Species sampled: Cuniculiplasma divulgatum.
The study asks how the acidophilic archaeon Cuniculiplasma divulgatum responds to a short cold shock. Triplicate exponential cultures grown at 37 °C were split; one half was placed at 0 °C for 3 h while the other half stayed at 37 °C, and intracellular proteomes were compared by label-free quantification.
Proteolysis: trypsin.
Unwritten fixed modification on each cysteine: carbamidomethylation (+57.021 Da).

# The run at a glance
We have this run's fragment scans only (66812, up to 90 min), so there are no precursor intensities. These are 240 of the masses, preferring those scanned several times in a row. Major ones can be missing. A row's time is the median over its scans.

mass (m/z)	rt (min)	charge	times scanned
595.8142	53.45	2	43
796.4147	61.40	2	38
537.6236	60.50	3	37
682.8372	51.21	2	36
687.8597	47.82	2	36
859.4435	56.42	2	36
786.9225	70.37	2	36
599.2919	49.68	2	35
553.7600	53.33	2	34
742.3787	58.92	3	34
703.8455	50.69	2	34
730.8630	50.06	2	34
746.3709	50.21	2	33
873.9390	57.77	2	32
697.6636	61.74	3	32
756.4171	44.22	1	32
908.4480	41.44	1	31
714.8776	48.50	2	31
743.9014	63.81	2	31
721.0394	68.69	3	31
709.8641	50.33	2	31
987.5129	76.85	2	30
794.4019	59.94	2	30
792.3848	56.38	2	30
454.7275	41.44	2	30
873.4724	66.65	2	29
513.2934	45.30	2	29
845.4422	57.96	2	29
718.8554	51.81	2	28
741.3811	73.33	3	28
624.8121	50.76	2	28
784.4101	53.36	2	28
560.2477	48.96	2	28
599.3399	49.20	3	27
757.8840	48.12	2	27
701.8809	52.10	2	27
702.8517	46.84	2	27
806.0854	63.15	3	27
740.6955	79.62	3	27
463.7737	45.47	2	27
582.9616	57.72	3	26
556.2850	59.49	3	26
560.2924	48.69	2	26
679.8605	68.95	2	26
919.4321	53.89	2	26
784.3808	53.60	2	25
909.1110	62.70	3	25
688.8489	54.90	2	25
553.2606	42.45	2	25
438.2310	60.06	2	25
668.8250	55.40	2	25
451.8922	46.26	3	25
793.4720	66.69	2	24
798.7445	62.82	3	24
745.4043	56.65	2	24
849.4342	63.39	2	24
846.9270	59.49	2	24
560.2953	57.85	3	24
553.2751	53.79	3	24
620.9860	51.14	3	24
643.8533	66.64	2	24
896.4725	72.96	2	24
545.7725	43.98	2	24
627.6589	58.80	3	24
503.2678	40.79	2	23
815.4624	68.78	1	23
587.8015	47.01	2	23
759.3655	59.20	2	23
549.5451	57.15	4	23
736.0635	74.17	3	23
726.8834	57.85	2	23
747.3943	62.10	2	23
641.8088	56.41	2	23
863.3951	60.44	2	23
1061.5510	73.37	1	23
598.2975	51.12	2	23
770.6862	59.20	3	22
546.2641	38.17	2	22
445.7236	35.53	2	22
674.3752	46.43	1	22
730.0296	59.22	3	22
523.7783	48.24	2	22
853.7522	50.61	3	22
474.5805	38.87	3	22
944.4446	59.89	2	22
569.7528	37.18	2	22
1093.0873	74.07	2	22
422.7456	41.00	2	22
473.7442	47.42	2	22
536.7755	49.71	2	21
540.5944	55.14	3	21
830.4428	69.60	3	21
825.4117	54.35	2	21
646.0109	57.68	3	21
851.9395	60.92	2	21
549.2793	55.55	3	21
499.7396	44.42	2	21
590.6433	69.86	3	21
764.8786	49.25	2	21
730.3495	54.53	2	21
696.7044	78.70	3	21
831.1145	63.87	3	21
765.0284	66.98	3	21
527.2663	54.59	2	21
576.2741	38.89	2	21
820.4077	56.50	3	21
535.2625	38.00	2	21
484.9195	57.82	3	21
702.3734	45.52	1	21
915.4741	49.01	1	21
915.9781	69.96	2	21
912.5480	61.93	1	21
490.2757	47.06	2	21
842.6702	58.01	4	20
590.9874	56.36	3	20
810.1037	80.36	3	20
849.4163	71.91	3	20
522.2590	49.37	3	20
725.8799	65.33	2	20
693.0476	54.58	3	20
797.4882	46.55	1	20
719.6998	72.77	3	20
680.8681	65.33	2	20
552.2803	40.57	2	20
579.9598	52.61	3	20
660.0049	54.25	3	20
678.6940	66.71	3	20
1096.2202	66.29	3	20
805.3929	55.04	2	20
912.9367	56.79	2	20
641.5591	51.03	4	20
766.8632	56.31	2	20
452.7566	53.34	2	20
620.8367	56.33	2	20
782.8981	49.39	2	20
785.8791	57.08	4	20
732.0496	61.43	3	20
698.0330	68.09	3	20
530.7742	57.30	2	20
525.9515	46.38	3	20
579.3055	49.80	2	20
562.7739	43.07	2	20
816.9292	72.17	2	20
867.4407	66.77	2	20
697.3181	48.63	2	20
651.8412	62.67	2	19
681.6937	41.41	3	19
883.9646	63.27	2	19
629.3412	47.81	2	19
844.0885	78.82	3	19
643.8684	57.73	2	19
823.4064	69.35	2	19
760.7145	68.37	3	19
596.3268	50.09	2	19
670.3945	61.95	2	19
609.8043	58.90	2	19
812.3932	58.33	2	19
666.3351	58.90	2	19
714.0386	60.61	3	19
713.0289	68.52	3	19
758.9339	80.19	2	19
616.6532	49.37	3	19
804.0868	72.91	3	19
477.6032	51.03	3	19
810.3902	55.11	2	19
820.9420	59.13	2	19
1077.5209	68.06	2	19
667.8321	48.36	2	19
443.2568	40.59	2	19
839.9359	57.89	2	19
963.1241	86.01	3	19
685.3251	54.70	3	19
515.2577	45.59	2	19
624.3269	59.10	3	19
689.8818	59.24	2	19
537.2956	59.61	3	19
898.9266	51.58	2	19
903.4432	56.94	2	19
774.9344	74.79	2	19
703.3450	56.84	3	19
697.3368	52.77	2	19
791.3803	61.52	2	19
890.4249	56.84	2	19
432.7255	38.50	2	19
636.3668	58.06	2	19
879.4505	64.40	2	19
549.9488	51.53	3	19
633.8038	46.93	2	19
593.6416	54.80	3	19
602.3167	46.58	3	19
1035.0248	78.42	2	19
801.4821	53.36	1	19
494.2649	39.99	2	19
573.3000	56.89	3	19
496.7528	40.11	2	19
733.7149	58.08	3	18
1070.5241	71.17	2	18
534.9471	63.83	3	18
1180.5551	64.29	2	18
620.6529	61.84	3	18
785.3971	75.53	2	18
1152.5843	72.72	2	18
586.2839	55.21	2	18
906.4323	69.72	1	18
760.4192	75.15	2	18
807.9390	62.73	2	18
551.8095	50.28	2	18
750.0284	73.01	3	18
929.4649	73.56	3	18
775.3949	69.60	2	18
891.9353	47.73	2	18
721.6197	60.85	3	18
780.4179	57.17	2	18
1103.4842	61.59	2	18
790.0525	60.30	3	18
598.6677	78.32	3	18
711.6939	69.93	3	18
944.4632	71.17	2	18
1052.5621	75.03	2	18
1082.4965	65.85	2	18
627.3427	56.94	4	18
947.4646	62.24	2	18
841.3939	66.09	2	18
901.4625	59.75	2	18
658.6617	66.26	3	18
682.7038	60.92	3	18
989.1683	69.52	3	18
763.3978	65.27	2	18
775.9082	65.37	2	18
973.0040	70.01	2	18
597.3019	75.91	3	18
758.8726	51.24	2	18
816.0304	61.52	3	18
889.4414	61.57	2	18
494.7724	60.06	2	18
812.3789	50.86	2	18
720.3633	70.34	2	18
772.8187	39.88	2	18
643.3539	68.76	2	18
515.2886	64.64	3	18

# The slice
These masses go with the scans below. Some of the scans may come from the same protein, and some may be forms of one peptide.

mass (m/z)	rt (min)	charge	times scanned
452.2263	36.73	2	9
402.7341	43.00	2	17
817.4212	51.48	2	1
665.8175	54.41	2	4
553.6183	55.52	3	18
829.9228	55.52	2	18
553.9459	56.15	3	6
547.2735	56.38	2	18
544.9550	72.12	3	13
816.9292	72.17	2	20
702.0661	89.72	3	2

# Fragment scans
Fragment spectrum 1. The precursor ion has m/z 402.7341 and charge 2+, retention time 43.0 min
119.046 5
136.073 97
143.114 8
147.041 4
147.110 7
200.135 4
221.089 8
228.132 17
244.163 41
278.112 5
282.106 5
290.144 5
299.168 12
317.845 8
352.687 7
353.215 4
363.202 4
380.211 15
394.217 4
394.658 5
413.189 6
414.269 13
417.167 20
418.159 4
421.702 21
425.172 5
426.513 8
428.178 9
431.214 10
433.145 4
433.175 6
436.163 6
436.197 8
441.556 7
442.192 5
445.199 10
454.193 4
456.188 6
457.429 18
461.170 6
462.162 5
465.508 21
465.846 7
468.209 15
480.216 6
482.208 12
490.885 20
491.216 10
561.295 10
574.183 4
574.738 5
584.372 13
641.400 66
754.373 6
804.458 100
Match: YGGIAVPK
Estimated probability: 99%
Next best: none
From: Small ribosomal subunit protein uS7 (rps7, A0A1N5SNB1)
Explained peaks: 147.110 (y1 +K); 244.163 (y2 +P); 414.269 (y4 +AV); 584.372 (y6 +GI); 641.400 (y7 +G); 221.089 (b2 +YG); 278.112 (b3 +G); 561.295 (b6 +IAV); 394.217 (p-NH3²⁺); 804.458 (p); 228.132 (GGI internal); 299.168 (GGIA internal); 136.073 (immonium Y)

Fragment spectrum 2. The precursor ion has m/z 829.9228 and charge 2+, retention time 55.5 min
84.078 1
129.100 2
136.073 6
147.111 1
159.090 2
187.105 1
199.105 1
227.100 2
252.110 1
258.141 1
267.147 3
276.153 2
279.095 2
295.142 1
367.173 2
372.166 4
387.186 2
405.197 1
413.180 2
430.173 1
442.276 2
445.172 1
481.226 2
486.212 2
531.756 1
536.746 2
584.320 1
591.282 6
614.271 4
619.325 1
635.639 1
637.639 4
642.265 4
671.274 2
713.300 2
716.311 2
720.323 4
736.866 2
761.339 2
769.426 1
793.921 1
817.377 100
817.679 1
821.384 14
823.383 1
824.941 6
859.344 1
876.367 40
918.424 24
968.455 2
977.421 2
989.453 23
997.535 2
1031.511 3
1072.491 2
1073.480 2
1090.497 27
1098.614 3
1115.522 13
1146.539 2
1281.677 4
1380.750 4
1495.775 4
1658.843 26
Match: YDVNGIEVHDLGLSK
Estimated probability: 90%
Next best: none
From: Small ribosomal subunit protein uS7 (rps7, A0A1N5SNB1)
Explained peaks: 147.111 (y1 +K); 769.426 (y7); 997.535 (y9 +EV); 584.320 (y11²⁺ +GI); 1281.677 (y12 +N); 1380.750 (y13 +V); 1495.775 (y14 +D); 279.095 (b2 +YD); 1658.843 (p); 136.073 (immonium Y)

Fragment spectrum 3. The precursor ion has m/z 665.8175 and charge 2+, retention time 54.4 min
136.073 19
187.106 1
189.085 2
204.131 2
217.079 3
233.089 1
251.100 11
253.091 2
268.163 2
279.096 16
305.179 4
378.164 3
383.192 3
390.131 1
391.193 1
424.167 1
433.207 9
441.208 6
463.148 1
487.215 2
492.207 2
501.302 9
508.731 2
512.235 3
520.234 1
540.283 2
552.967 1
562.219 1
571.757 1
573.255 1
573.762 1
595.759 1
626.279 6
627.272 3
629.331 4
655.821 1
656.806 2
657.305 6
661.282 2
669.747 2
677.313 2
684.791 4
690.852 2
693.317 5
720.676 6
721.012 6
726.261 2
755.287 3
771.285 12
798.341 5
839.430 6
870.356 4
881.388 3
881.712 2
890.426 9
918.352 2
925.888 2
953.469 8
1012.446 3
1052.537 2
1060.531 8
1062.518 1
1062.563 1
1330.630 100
Compared with scan 2, the neutral mass is about 328.21 Da lighter. Shared peaks include that scan's b2. Moved by the same mass: that scan's y7 to 441.208 (y4 here), y12 to 953.469 (y9 here), y13 to 1052.537 (y10 here).
Match: YDVNGIEVHDLG
Estimated probability: 99%
Next best: none
From: Small ribosomal subunit protein uS7 (rps7, A0A1N5SNB1)
Explained peaks: 441.208 (y4); 540.283 (y5 +V); 839.430 (y8 +GIE); 953.469 (y9 +N); 1052.537 (y10 +V); 279.096 (b2 +YD); 378.164 (b3 +V); 492.207 (b4 +N); 890.426 (b8); 571.757 (b10²⁺ +HD); 251.100 (a2); 656.806 (p-H2O²⁺); 657.305 (p-NH3²⁺); 1330.630 (p); 136.073 (immonium Y)

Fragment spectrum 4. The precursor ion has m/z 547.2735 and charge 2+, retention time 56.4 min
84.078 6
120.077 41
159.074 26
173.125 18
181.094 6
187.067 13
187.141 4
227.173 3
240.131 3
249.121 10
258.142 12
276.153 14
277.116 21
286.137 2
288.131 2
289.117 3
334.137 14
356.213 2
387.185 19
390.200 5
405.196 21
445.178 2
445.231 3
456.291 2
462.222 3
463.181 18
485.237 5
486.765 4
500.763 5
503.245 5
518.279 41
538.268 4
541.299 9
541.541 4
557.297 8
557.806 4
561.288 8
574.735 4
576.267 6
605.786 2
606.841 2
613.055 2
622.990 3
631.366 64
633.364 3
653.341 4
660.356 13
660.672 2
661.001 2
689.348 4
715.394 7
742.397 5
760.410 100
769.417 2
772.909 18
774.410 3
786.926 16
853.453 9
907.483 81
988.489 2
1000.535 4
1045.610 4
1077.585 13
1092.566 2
Match: DAFEIIEEK
Estimated probability: 99%
Next best: none
From: Small ribosomal subunit protein uS7 (rps7, A0A1N5SNB1)
Explained peaks: 276.153 (y2 +EK); 405.196 (y3 +E); 518.279 (y4 +I); 631.366 (y5 +I); 760.410 (y6 +E); 907.483 (y7 +F); 334.137 (b3 +DAF); 463.181 (b4 +E); 576.267 (b5 +I); 689.348 (b6 +I); 258.142 (y2-H2O); 387.185 (y3-H2O); 742.397 (y6-H2O); 445.231 (y7-H2O²⁺); 445.178 (b4-H2O); 159.074 (a2); 538.268 (p-H2O²⁺); 227.173 (II internal); 249.121 (FE-CO internal); 277.116 (FE internal); 390.200 (FEI internal)

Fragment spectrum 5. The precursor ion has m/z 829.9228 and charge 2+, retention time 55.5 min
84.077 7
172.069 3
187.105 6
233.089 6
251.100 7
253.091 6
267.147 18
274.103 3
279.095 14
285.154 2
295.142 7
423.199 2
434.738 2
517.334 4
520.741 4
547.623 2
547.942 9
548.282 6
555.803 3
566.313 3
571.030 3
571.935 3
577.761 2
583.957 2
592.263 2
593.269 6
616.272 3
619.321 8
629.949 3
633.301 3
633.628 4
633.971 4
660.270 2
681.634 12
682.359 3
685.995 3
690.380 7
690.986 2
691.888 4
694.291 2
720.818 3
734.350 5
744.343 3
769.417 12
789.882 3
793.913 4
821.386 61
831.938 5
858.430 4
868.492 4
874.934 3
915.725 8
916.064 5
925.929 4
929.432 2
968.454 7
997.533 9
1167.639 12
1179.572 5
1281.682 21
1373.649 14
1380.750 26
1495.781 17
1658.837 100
The same precursor as scan 2 and at about the same time. The peaks in common include that scan's b2, y7, y9, y12, y13 and y14.
Match: YDVNGIEVHDLGLSK
Estimated probability: 99%
Next best: none
From: Small ribosomal subunit protein uS7 (rps7, A0A1N5SNB1)
Explained peaks: 517.334 (y5); 769.417 (y7 +HD); 868.492 (y8 +V); 997.533 (y9 +E); 1167.639 (y11 +GI); 1281.682 (y12 +N); 1380.750 (y13 +V); 1495.781 (y14 +D); 279.095 (b2 +YD); 682.359 (y13-NH3²⁺); 251.100 (a2); 1658.837 (p); 285.154 (NGI internal); 423.199 (HDLG internal)

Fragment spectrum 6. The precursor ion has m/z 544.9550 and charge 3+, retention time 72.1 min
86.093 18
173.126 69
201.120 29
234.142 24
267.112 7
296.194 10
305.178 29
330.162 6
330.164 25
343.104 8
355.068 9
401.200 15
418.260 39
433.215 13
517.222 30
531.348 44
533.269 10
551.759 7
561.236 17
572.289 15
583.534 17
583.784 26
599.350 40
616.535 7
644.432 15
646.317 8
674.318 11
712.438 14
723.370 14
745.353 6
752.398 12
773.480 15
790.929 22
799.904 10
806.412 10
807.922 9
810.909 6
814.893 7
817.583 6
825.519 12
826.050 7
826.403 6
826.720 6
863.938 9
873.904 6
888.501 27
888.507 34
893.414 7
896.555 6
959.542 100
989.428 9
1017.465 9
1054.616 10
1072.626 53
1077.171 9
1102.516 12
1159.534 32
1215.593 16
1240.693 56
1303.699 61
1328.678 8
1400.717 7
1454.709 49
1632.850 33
Match: SIEACLADEIILASK
Estimated probability: 99%
Next best: none
From: Small ribosomal subunit protein uS7 (rps7, A0A1N5SNB1)
Explained peaks: 234.142 (y2 +SK); 305.178 (y3 +A); 418.260 (y4 +L); 531.348 (y5 +I); 644.432 (y6 +I); 773.480 (y7 +E); 888.501 (y8 +D); 959.542 (y9 +A); 1072.626 (y10 +L); 1303.699 (y12 +AC); 201.120 (b2 +SI); 330.164 (b3 +E); 401.200 (b4 +A); 561.236 (b5 +C); 674.318 (b6 +L); 745.353 (b7 +A); 989.428 (b9 +DE); 1102.516 (b10 +I); 1215.593 (b11 +I); 1328.678 (b12 +L); 1054.616 (y10-H2O); 173.126 (a2); 1632.850 (p); 86.093 (immonium L/I)

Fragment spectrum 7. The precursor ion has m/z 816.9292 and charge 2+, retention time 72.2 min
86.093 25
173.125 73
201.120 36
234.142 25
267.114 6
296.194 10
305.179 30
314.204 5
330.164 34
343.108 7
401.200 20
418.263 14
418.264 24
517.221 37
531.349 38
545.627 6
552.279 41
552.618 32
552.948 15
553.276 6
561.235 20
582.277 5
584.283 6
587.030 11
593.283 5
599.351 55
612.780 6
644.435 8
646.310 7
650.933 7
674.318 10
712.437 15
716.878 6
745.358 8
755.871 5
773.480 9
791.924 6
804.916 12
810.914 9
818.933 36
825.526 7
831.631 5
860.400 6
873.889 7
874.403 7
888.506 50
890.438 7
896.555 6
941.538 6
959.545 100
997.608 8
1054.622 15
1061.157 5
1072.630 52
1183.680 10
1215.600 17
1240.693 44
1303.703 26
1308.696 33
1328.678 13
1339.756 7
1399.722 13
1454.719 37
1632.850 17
The same neutral mass as scan 6, in a different charge state and at about the same time. Shared peaks include that scan's y4, y5, y6, y7, y8, y9, y10 and y12.
Match: SIEACLADEIILASK
Estimated probability: 99%
Next best: none
From: Small ribosomal subunit protein uS7 (rps7, A0A1N5SNB1)
Explained peaks: 234.142 (y2 +SK); 305.179 (y3 +A); 418.264 (y4 +L); 531.349 (y5 +I); 644.435 (y6 +I); 773.480 (y7 +E); 888.506 (y8 +D); 959.545 (y9 +A); 1072.630 (y10 +L); 1303.703 (y12 +AC); 716.878 (y13²⁺ +E); 201.120 (b2 +SI); 330.164 (b3 +E); 401.200 (b4 +A); 561.235 (b5 +C); 674.318 (b6 +L); 745.358 (b7 +A); 1215.600 (b11); 1328.678 (b12 +L); 1399.722 (b13 +A); 941.538 (y9-H2O); 1054.622 (y10-H2O); 173.125 (a2); 1632.850 (p)

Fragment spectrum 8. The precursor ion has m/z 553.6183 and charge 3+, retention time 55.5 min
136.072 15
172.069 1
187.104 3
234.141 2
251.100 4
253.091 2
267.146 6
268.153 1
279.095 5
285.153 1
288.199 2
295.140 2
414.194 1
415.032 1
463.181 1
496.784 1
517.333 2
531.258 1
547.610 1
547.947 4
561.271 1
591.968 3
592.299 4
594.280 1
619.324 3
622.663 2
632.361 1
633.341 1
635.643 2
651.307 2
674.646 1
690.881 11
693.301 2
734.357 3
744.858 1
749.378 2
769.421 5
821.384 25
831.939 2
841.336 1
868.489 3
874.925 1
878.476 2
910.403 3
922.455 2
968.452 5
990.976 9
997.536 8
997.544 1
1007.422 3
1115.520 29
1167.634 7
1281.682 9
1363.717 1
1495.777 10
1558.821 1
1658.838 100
Same neutral mass as scan 2, in a different charge state and at about the same time. Shared peaks include scan 2's b2, y7, y9, y12 and y14.
Match: YDVNGIEVHDLGLSK
Estimated probability: 99%
Next best: none
From: Small ribosomal subunit protein uS7 (rps7, A0A1N5SNB1)
Explained peaks: 234.141 (y2 +SK); 517.333 (y5 +LGL); 632.361 (y6 +D); 769.421 (y7 +H); 868.489 (y8 +V); 997.536 (y9 +E); 1167.634 (y11 +GI); 1281.682 (y12 +N); 690.881 (y13²⁺ +V); 1495.777 (y14 +D); 279.095 (b2 +YD); 1363.717 (y13-NH3); 251.100 (a2); 547.610 (p-H2O³⁺); 547.947 (p-NH3³⁺); 1658.838 (p)

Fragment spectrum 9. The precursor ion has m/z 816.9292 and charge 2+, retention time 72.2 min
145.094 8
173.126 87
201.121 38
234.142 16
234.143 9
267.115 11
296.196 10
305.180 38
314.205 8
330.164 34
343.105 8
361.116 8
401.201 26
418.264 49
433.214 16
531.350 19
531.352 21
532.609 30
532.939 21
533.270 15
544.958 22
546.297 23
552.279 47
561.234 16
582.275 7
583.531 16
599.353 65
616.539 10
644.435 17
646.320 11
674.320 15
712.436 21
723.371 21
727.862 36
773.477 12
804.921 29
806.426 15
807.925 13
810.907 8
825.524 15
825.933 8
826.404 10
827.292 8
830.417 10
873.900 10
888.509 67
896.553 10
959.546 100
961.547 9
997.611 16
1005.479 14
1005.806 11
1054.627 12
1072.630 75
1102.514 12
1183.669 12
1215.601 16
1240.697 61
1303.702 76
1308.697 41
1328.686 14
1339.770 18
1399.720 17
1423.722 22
The same precursor as scan 7 and at about the same time. Recurring here: scan 7's y4, y5, y6, y7, y8, y9, y10 and y12.
Match: SIEACLADEIILASK
Estimated probability: 99%
Next best: none
From: Small ribosomal subunit protein uS7 (rps7, A0A1N5SNB1)
Explained peaks: 234.143 (y2 +SK); 305.180 (y3 +A); 418.264 (y4 +L); 531.350 (y5 +I); 644.435 (y6 +I); 773.477 (y7 +E); 888.509 (y8 +D); 959.546 (y9 +A); 1072.630 (y10 +L); 1303.702 (y12 +AC); 201.121 (b2 +SI); 330.164 (b3 +E); 401.201 (b4 +A); 561.234 (b5 +C); 674.320 (b6 +L); 1102.514 (b10); 1215.601 (b11 +I); 1328.686 (b12 +L); 1399.720 (b13 +A); 1054.627 (y10-H2O); 173.126 (a2); 646.320 (a6); 807.925 (p-H2O²⁺); 343.105 (EAC-H2O internal); 361.116 (EAC internal)

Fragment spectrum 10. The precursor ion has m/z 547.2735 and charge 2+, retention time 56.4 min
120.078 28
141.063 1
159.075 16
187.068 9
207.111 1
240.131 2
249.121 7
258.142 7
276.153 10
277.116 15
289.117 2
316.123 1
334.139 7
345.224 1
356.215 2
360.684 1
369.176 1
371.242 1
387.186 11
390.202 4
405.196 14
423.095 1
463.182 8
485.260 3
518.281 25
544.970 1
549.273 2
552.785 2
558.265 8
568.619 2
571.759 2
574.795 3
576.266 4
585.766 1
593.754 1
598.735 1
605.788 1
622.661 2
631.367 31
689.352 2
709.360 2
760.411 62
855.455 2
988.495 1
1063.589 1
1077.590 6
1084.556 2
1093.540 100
The same precursor as scan 4 and at about the same time. Shared peaks include that scan's b4, b5, b6, y2, y3, y4, y5 and y6.
Match: DAFEIIEEK
Estimated probability: 99%
Next best: none
From: Small ribosomal subunit protein uS7 (rps7, A0A1N5SNB1)
Explained peaks: 276.153 (y2 +EK); 405.196 (y3 +E); 518.281 (y4 +I); 631.367 (y5 +I); 760.411 (y6 +E); 187.068 (b2 +DA); 334.139 (b3 +F); 463.182 (b4 +E); 576.266 (b5 +I); 689.352 (b6 +I); 258.142 (y2-H2O); 387.186 (y3-H2O); 316.123 (b3-H2O); 558.265 (b5-H2O); 159.075 (a2); 1093.540 (p); 249.121 (FE-CO internal); 277.116 (FE internal); 356.215 (EII internal); 390.202 (FEI internal); 485.260 (EIIE internal); 120.078 (immonium F)

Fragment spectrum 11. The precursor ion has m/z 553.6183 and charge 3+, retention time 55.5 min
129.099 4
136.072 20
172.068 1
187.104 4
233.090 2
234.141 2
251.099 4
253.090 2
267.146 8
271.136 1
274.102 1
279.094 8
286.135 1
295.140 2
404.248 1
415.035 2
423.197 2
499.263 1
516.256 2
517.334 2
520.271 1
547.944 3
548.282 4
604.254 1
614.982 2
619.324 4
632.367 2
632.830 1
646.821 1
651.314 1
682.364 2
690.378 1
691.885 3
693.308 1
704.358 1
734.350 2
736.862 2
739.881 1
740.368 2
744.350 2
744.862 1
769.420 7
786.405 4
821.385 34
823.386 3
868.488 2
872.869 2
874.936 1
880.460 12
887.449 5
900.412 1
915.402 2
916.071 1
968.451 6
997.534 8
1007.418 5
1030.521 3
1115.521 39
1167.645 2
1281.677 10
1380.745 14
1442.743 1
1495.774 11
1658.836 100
The same precursor as scan 8 and at about the same time. Recurring here: that scan's y5, y6, y7, y8, y9, y11, y12 and y14.
Match: YDVNGIEVHDLGLSK
Estimated probability: 99%
Next best: none
From: Small ribosomal subunit protein uS7 (rps7, A0A1N5SNB1)
Explained peaks: 234.141 (y2 +SK); 404.248 (y4 +GL); 517.334 (y5 +L); 632.367 (y6 +D); 769.420 (y7 +H); 868.488 (y8 +V); 997.534 (y9 +E); 499.263 (y9²⁺); 1167.645 (y11 +GI); 1281.677 (y12 +N); 1380.745 (y13 +V); 1495.774 (y14 +D); 279.094 (b2 +YD); 632.830 (y12-NH3²⁺); 682.364 (y13-NH3²⁺); 739.881 (y14-NH3²⁺); 704.358 (b13-H2O²⁺); 251.099 (a2); 547.944 (p-NH3³⁺); 1658.836 (p); 423.197 (HDLG internal); 548.282 (p-NH3³⁺ iso1)

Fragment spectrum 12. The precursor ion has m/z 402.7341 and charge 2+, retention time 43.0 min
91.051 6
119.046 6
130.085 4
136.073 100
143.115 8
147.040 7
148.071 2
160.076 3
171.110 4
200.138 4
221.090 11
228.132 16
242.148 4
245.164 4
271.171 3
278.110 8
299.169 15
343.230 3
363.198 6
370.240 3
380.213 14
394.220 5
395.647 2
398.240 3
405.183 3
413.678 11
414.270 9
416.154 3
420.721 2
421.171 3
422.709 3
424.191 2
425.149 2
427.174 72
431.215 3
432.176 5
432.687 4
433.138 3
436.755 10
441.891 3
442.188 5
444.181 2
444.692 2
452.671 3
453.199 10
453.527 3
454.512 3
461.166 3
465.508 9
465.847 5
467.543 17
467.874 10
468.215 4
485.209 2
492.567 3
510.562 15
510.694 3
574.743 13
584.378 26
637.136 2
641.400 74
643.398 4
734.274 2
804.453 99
The same precursor as scan 1 and at about the same time. Recurring here: scan 1's b2, b3, y4, y6 and y7.
Match: YGGIAVPK
Estimated probability: 98%
Next best: none
From: Small ribosomal subunit protein uS7 (rps7, A0A1N5SNB1)
Explained peaks: 343.230 (y3 +VPK); 414.270 (y4 +A); 584.378 (y6 +GI); 641.400 (y7 +G); 221.090 (b2 +YG); 278.110 (b3 +G); 130.085 (y1-NH3); 394.220 (p-NH3²⁺); 804.453 (p); 228.132 (GGI internal); 242.148 (GIA internal); 299.169 (GGIA internal); 136.073 (immonium Y)

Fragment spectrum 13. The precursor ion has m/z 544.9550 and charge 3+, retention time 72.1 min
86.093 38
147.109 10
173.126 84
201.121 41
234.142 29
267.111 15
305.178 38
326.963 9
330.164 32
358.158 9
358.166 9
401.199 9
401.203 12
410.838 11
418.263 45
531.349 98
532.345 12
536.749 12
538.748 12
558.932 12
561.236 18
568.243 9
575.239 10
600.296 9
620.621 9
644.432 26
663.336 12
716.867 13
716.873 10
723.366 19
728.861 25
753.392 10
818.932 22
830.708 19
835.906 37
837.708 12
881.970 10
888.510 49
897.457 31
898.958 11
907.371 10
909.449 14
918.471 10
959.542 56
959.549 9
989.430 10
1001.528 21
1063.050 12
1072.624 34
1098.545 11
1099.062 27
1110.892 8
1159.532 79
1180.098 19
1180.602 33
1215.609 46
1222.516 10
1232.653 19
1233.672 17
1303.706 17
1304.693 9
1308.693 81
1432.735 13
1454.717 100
The same precursor as scan 6 and at about the same time. Shared peaks include scan 6's y3, y4, y5, y6, y8, y9, y10 and y12.
Match: SIEACLADEIILASK
Estimated probability: 99%
Next best: none
From: Small ribosomal subunit protein uS7 (rps7, A0A1N5SNB1)
Explained peaks: 234.142 (y2 +SK); 305.178 (y3 +A); 418.263 (y4 +L); 531.349 (y5 +I); 644.432 (y6 +I); 888.510 (y8 +DE); 959.542 (y9 +A); 1072.624 (y10 +L); 1232.653 (y11 +C); 1303.706 (y12 +A); 1432.735 (y13 +E); 716.873 (y13²⁺); 201.121 (b2 +SI); 330.164 (b3 +E); 401.203 (b4 +A); 561.236 (b5 +C); 989.430 (b9); 1215.609 (b11 +II); 173.126 (a2); 358.158 (DEI internal)

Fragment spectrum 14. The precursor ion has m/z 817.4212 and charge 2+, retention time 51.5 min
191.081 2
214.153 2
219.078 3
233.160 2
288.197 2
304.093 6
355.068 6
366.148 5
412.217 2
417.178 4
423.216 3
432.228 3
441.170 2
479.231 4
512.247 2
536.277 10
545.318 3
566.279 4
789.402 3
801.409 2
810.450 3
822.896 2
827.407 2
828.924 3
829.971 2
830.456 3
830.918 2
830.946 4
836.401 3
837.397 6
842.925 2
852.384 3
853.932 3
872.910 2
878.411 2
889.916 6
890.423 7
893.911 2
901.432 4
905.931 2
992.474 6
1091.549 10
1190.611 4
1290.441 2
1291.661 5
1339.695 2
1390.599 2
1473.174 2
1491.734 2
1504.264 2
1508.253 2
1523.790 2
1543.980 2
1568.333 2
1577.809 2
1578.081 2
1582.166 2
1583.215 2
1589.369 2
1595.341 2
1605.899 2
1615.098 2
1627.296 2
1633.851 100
Match: not identified

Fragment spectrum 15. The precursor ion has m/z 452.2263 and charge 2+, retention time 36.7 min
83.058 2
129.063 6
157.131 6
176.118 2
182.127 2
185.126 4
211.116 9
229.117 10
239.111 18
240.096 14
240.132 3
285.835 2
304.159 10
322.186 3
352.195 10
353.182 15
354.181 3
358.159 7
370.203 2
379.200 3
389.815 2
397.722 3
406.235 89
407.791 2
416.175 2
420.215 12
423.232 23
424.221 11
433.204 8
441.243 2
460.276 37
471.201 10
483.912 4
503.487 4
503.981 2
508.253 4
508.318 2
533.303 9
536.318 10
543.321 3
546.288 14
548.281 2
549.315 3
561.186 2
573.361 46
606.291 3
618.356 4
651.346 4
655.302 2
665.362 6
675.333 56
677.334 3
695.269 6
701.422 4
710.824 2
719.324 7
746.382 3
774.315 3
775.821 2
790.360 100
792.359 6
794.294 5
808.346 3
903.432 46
Match: IDELEER
Estimated probability: 85%
Next best: none
From: Uncharacterized protein (CPM_1933, A0A1N5WV22)
Explained peaks: 304.159 (y2 +ER); 433.204 (y3 +E); 546.288 (y4 +L); 675.333 (y5 +E); 790.360 (y6 +D); 229.117 (b2 +ID); 358.159 (b3 +E); 416.175 (y3-NH3)

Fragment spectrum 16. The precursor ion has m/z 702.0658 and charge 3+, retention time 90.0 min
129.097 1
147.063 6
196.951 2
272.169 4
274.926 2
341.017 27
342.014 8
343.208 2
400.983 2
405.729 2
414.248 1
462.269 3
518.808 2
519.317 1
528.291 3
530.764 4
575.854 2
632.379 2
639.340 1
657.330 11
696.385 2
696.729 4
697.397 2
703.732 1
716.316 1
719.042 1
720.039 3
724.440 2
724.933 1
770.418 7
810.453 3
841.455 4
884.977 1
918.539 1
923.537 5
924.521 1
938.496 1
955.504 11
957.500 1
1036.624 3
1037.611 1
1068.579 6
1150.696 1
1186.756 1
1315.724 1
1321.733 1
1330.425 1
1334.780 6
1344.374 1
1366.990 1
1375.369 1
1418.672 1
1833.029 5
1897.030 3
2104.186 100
Match: TKQNPLQLLINAIENAAPR
Estimated probability: 99%
Next best: none
From: Small ribosomal subunit protein uS7 (rps7, A0A1N5SNB1)
Explained peaks: 272.169 (y2 +PR); 343.208 (y3 +A); 414.248 (y4 +A); 528.291 (y5 +N); 657.330 (y6 +E); 770.418 (y7 +I); 841.455 (y8 +A); 955.504 (y9 +N); 1068.579 (y10 +I); 810.453 (b7); 405.729 (b7²⁺); 923.537 (b8 +L); 462.269 (b8²⁺); 1036.624 (b9 +L); 518.808 (b9²⁺); 632.379 (b11²⁺ +IN); 1334.780 (b12 +A); 724.440 (b13²⁺ +I); 1833.029 (b17); 696.385 (p-NH3³⁺); 2104.186 (p)

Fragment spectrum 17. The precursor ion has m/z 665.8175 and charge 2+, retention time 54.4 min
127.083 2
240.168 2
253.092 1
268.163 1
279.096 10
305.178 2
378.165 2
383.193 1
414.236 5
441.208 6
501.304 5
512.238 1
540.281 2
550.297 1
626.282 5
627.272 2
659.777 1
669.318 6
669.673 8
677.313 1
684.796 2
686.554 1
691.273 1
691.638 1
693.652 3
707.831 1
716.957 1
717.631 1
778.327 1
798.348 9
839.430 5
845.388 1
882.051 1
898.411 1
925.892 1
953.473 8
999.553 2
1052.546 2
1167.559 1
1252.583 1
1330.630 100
Same precursor as scan 3 and at about the same time. The peaks in common include that scan's b2, b3, y4, y5, y8, y9 and y10.
Match: YDVNGIEVHDLG
Estimated probability: 99%
Next best: none
From: Small ribosomal subunit protein uS7 (rps7, A0A1N5SNB1)
Explained peaks: 441.208 (y4); 540.281 (y5 +V); 669.318 (y6 +E); 839.430 (y8 +GI); 953.473 (y9 +N); 1052.546 (y10 +V); 1167.559 (y11 +D); 279.096 (b2 +YD); 378.165 (b3 +V); 1330.630 (p)

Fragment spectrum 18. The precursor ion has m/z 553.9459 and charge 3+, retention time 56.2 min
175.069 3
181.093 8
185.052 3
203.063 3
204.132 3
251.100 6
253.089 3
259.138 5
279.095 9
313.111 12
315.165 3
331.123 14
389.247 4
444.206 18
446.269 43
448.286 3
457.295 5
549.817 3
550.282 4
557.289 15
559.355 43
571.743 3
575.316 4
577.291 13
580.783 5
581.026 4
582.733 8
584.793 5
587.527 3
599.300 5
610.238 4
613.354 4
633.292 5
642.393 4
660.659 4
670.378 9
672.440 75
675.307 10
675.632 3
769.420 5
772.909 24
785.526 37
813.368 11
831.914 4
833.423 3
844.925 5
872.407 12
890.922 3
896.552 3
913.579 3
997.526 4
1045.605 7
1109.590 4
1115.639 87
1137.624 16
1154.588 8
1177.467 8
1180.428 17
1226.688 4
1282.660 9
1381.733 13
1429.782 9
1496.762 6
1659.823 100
Match: YDVN(deam)GIEVHDLGLSK
Estimated probability: 35%
Next best: none
From: Small ribosomal subunit protein uS7 (rps7, A0A1N5SNB1), if the peptide is right
Explained peaks: 769.420 (y7); 997.526 (y9 +EV); 1282.660 (y12 +N(deam)GI); 1381.733 (y13 +V); 1496.762 (y14 +D); 279.095 (b2 +YD); 575.316 (y11-H2O²⁺); 251.100 (a2); 1659.823 (p)

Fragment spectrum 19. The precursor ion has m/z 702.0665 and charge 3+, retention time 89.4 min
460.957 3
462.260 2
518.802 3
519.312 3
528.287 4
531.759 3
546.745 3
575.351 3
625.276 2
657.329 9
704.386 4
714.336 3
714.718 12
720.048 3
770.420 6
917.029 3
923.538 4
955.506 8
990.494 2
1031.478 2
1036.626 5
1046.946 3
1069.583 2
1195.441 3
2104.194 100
The same precursor as scan 16. Shared peaks include scan 16's b8, b8²⁺, b9, b9²⁺, y5, y6, y7 and y9.
Match: TKQNPLQLLINAIENAAPR
Estimated probability: 90%
Next best: none
From: Small ribosomal subunit protein uS7 (rps7, A0A1N5SNB1)
Explained peaks: 528.287 (y5); 657.329 (y6 +E); 770.420 (y7 +I); 955.506 (y9 +NA); 923.538 (b8); 462.260 (b8²⁺); 1036.626 (b9 +L); 518.802 (b9²⁺); 575.351 (b10²⁺ +I); 917.029 (b17²⁺); 2104.194 (p)

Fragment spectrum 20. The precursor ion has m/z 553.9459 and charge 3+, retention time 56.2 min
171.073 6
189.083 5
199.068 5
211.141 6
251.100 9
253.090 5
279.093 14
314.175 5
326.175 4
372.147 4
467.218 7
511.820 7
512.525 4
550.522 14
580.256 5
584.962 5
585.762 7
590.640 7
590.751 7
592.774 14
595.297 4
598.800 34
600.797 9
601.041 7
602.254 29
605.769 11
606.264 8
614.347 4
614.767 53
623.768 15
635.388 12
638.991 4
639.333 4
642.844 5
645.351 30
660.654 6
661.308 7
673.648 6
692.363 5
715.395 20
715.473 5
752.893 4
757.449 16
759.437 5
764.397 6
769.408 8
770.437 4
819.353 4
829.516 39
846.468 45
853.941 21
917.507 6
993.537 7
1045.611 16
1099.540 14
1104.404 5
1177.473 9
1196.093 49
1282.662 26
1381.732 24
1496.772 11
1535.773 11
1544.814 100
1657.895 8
Match: YDVN(deam)GIEVHDLGLSK
Estimated probability: 30%
Next best: none
From: Small ribosomal subunit protein uS7 (rps7, A0A1N5SNB1), if the peptide is right
Explained peaks: 769.408 (y7); 1282.662 (y12); 1381.732 (y13 +V); 1496.772 (y14 +D); 279.093 (b2 +YD); 614.347 (y6-H2O); 251.100 (a2)

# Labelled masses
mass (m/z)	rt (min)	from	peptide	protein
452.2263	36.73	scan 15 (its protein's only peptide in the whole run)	IDELEER	Uncharacterized protein (A0A1N5WV22) (rests on one peptide)
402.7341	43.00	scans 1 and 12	YGGIAVPK	rps7
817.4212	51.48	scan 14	not assigned	-
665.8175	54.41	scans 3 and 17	YDVNGIEVHDLG	rps7
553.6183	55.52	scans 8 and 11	YDVNGIEVHDLGLSK	rps7
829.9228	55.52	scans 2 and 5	YDVNGIEVHDLGLSK	rps7
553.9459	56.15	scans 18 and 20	YDVN(deam)GIEVHDLGLSK (only a guess)	rps7, if the peptide is right
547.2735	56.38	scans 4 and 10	DAFEIIEEK	rps7
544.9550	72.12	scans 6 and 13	SIEACLADEIILASK	rps7
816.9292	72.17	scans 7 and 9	SIEACLADEIILASK	rps7
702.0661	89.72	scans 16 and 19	TKQNPLQLLINAIENAAPR	rps7

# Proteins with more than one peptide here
- Scans 1, 2, 3, 4, 5, 6, 7, 8, 9, 10, 11, 12, 13, 16, 17 and 19: 6 peptides of Small ribosomal subunit protein uS7 (rps7, A0A1N5SNB1). These scans cover residues 9-23, 78-105, 113-120 and 151-165 of its 187 residues. Scans 18 and 20 may belong here too.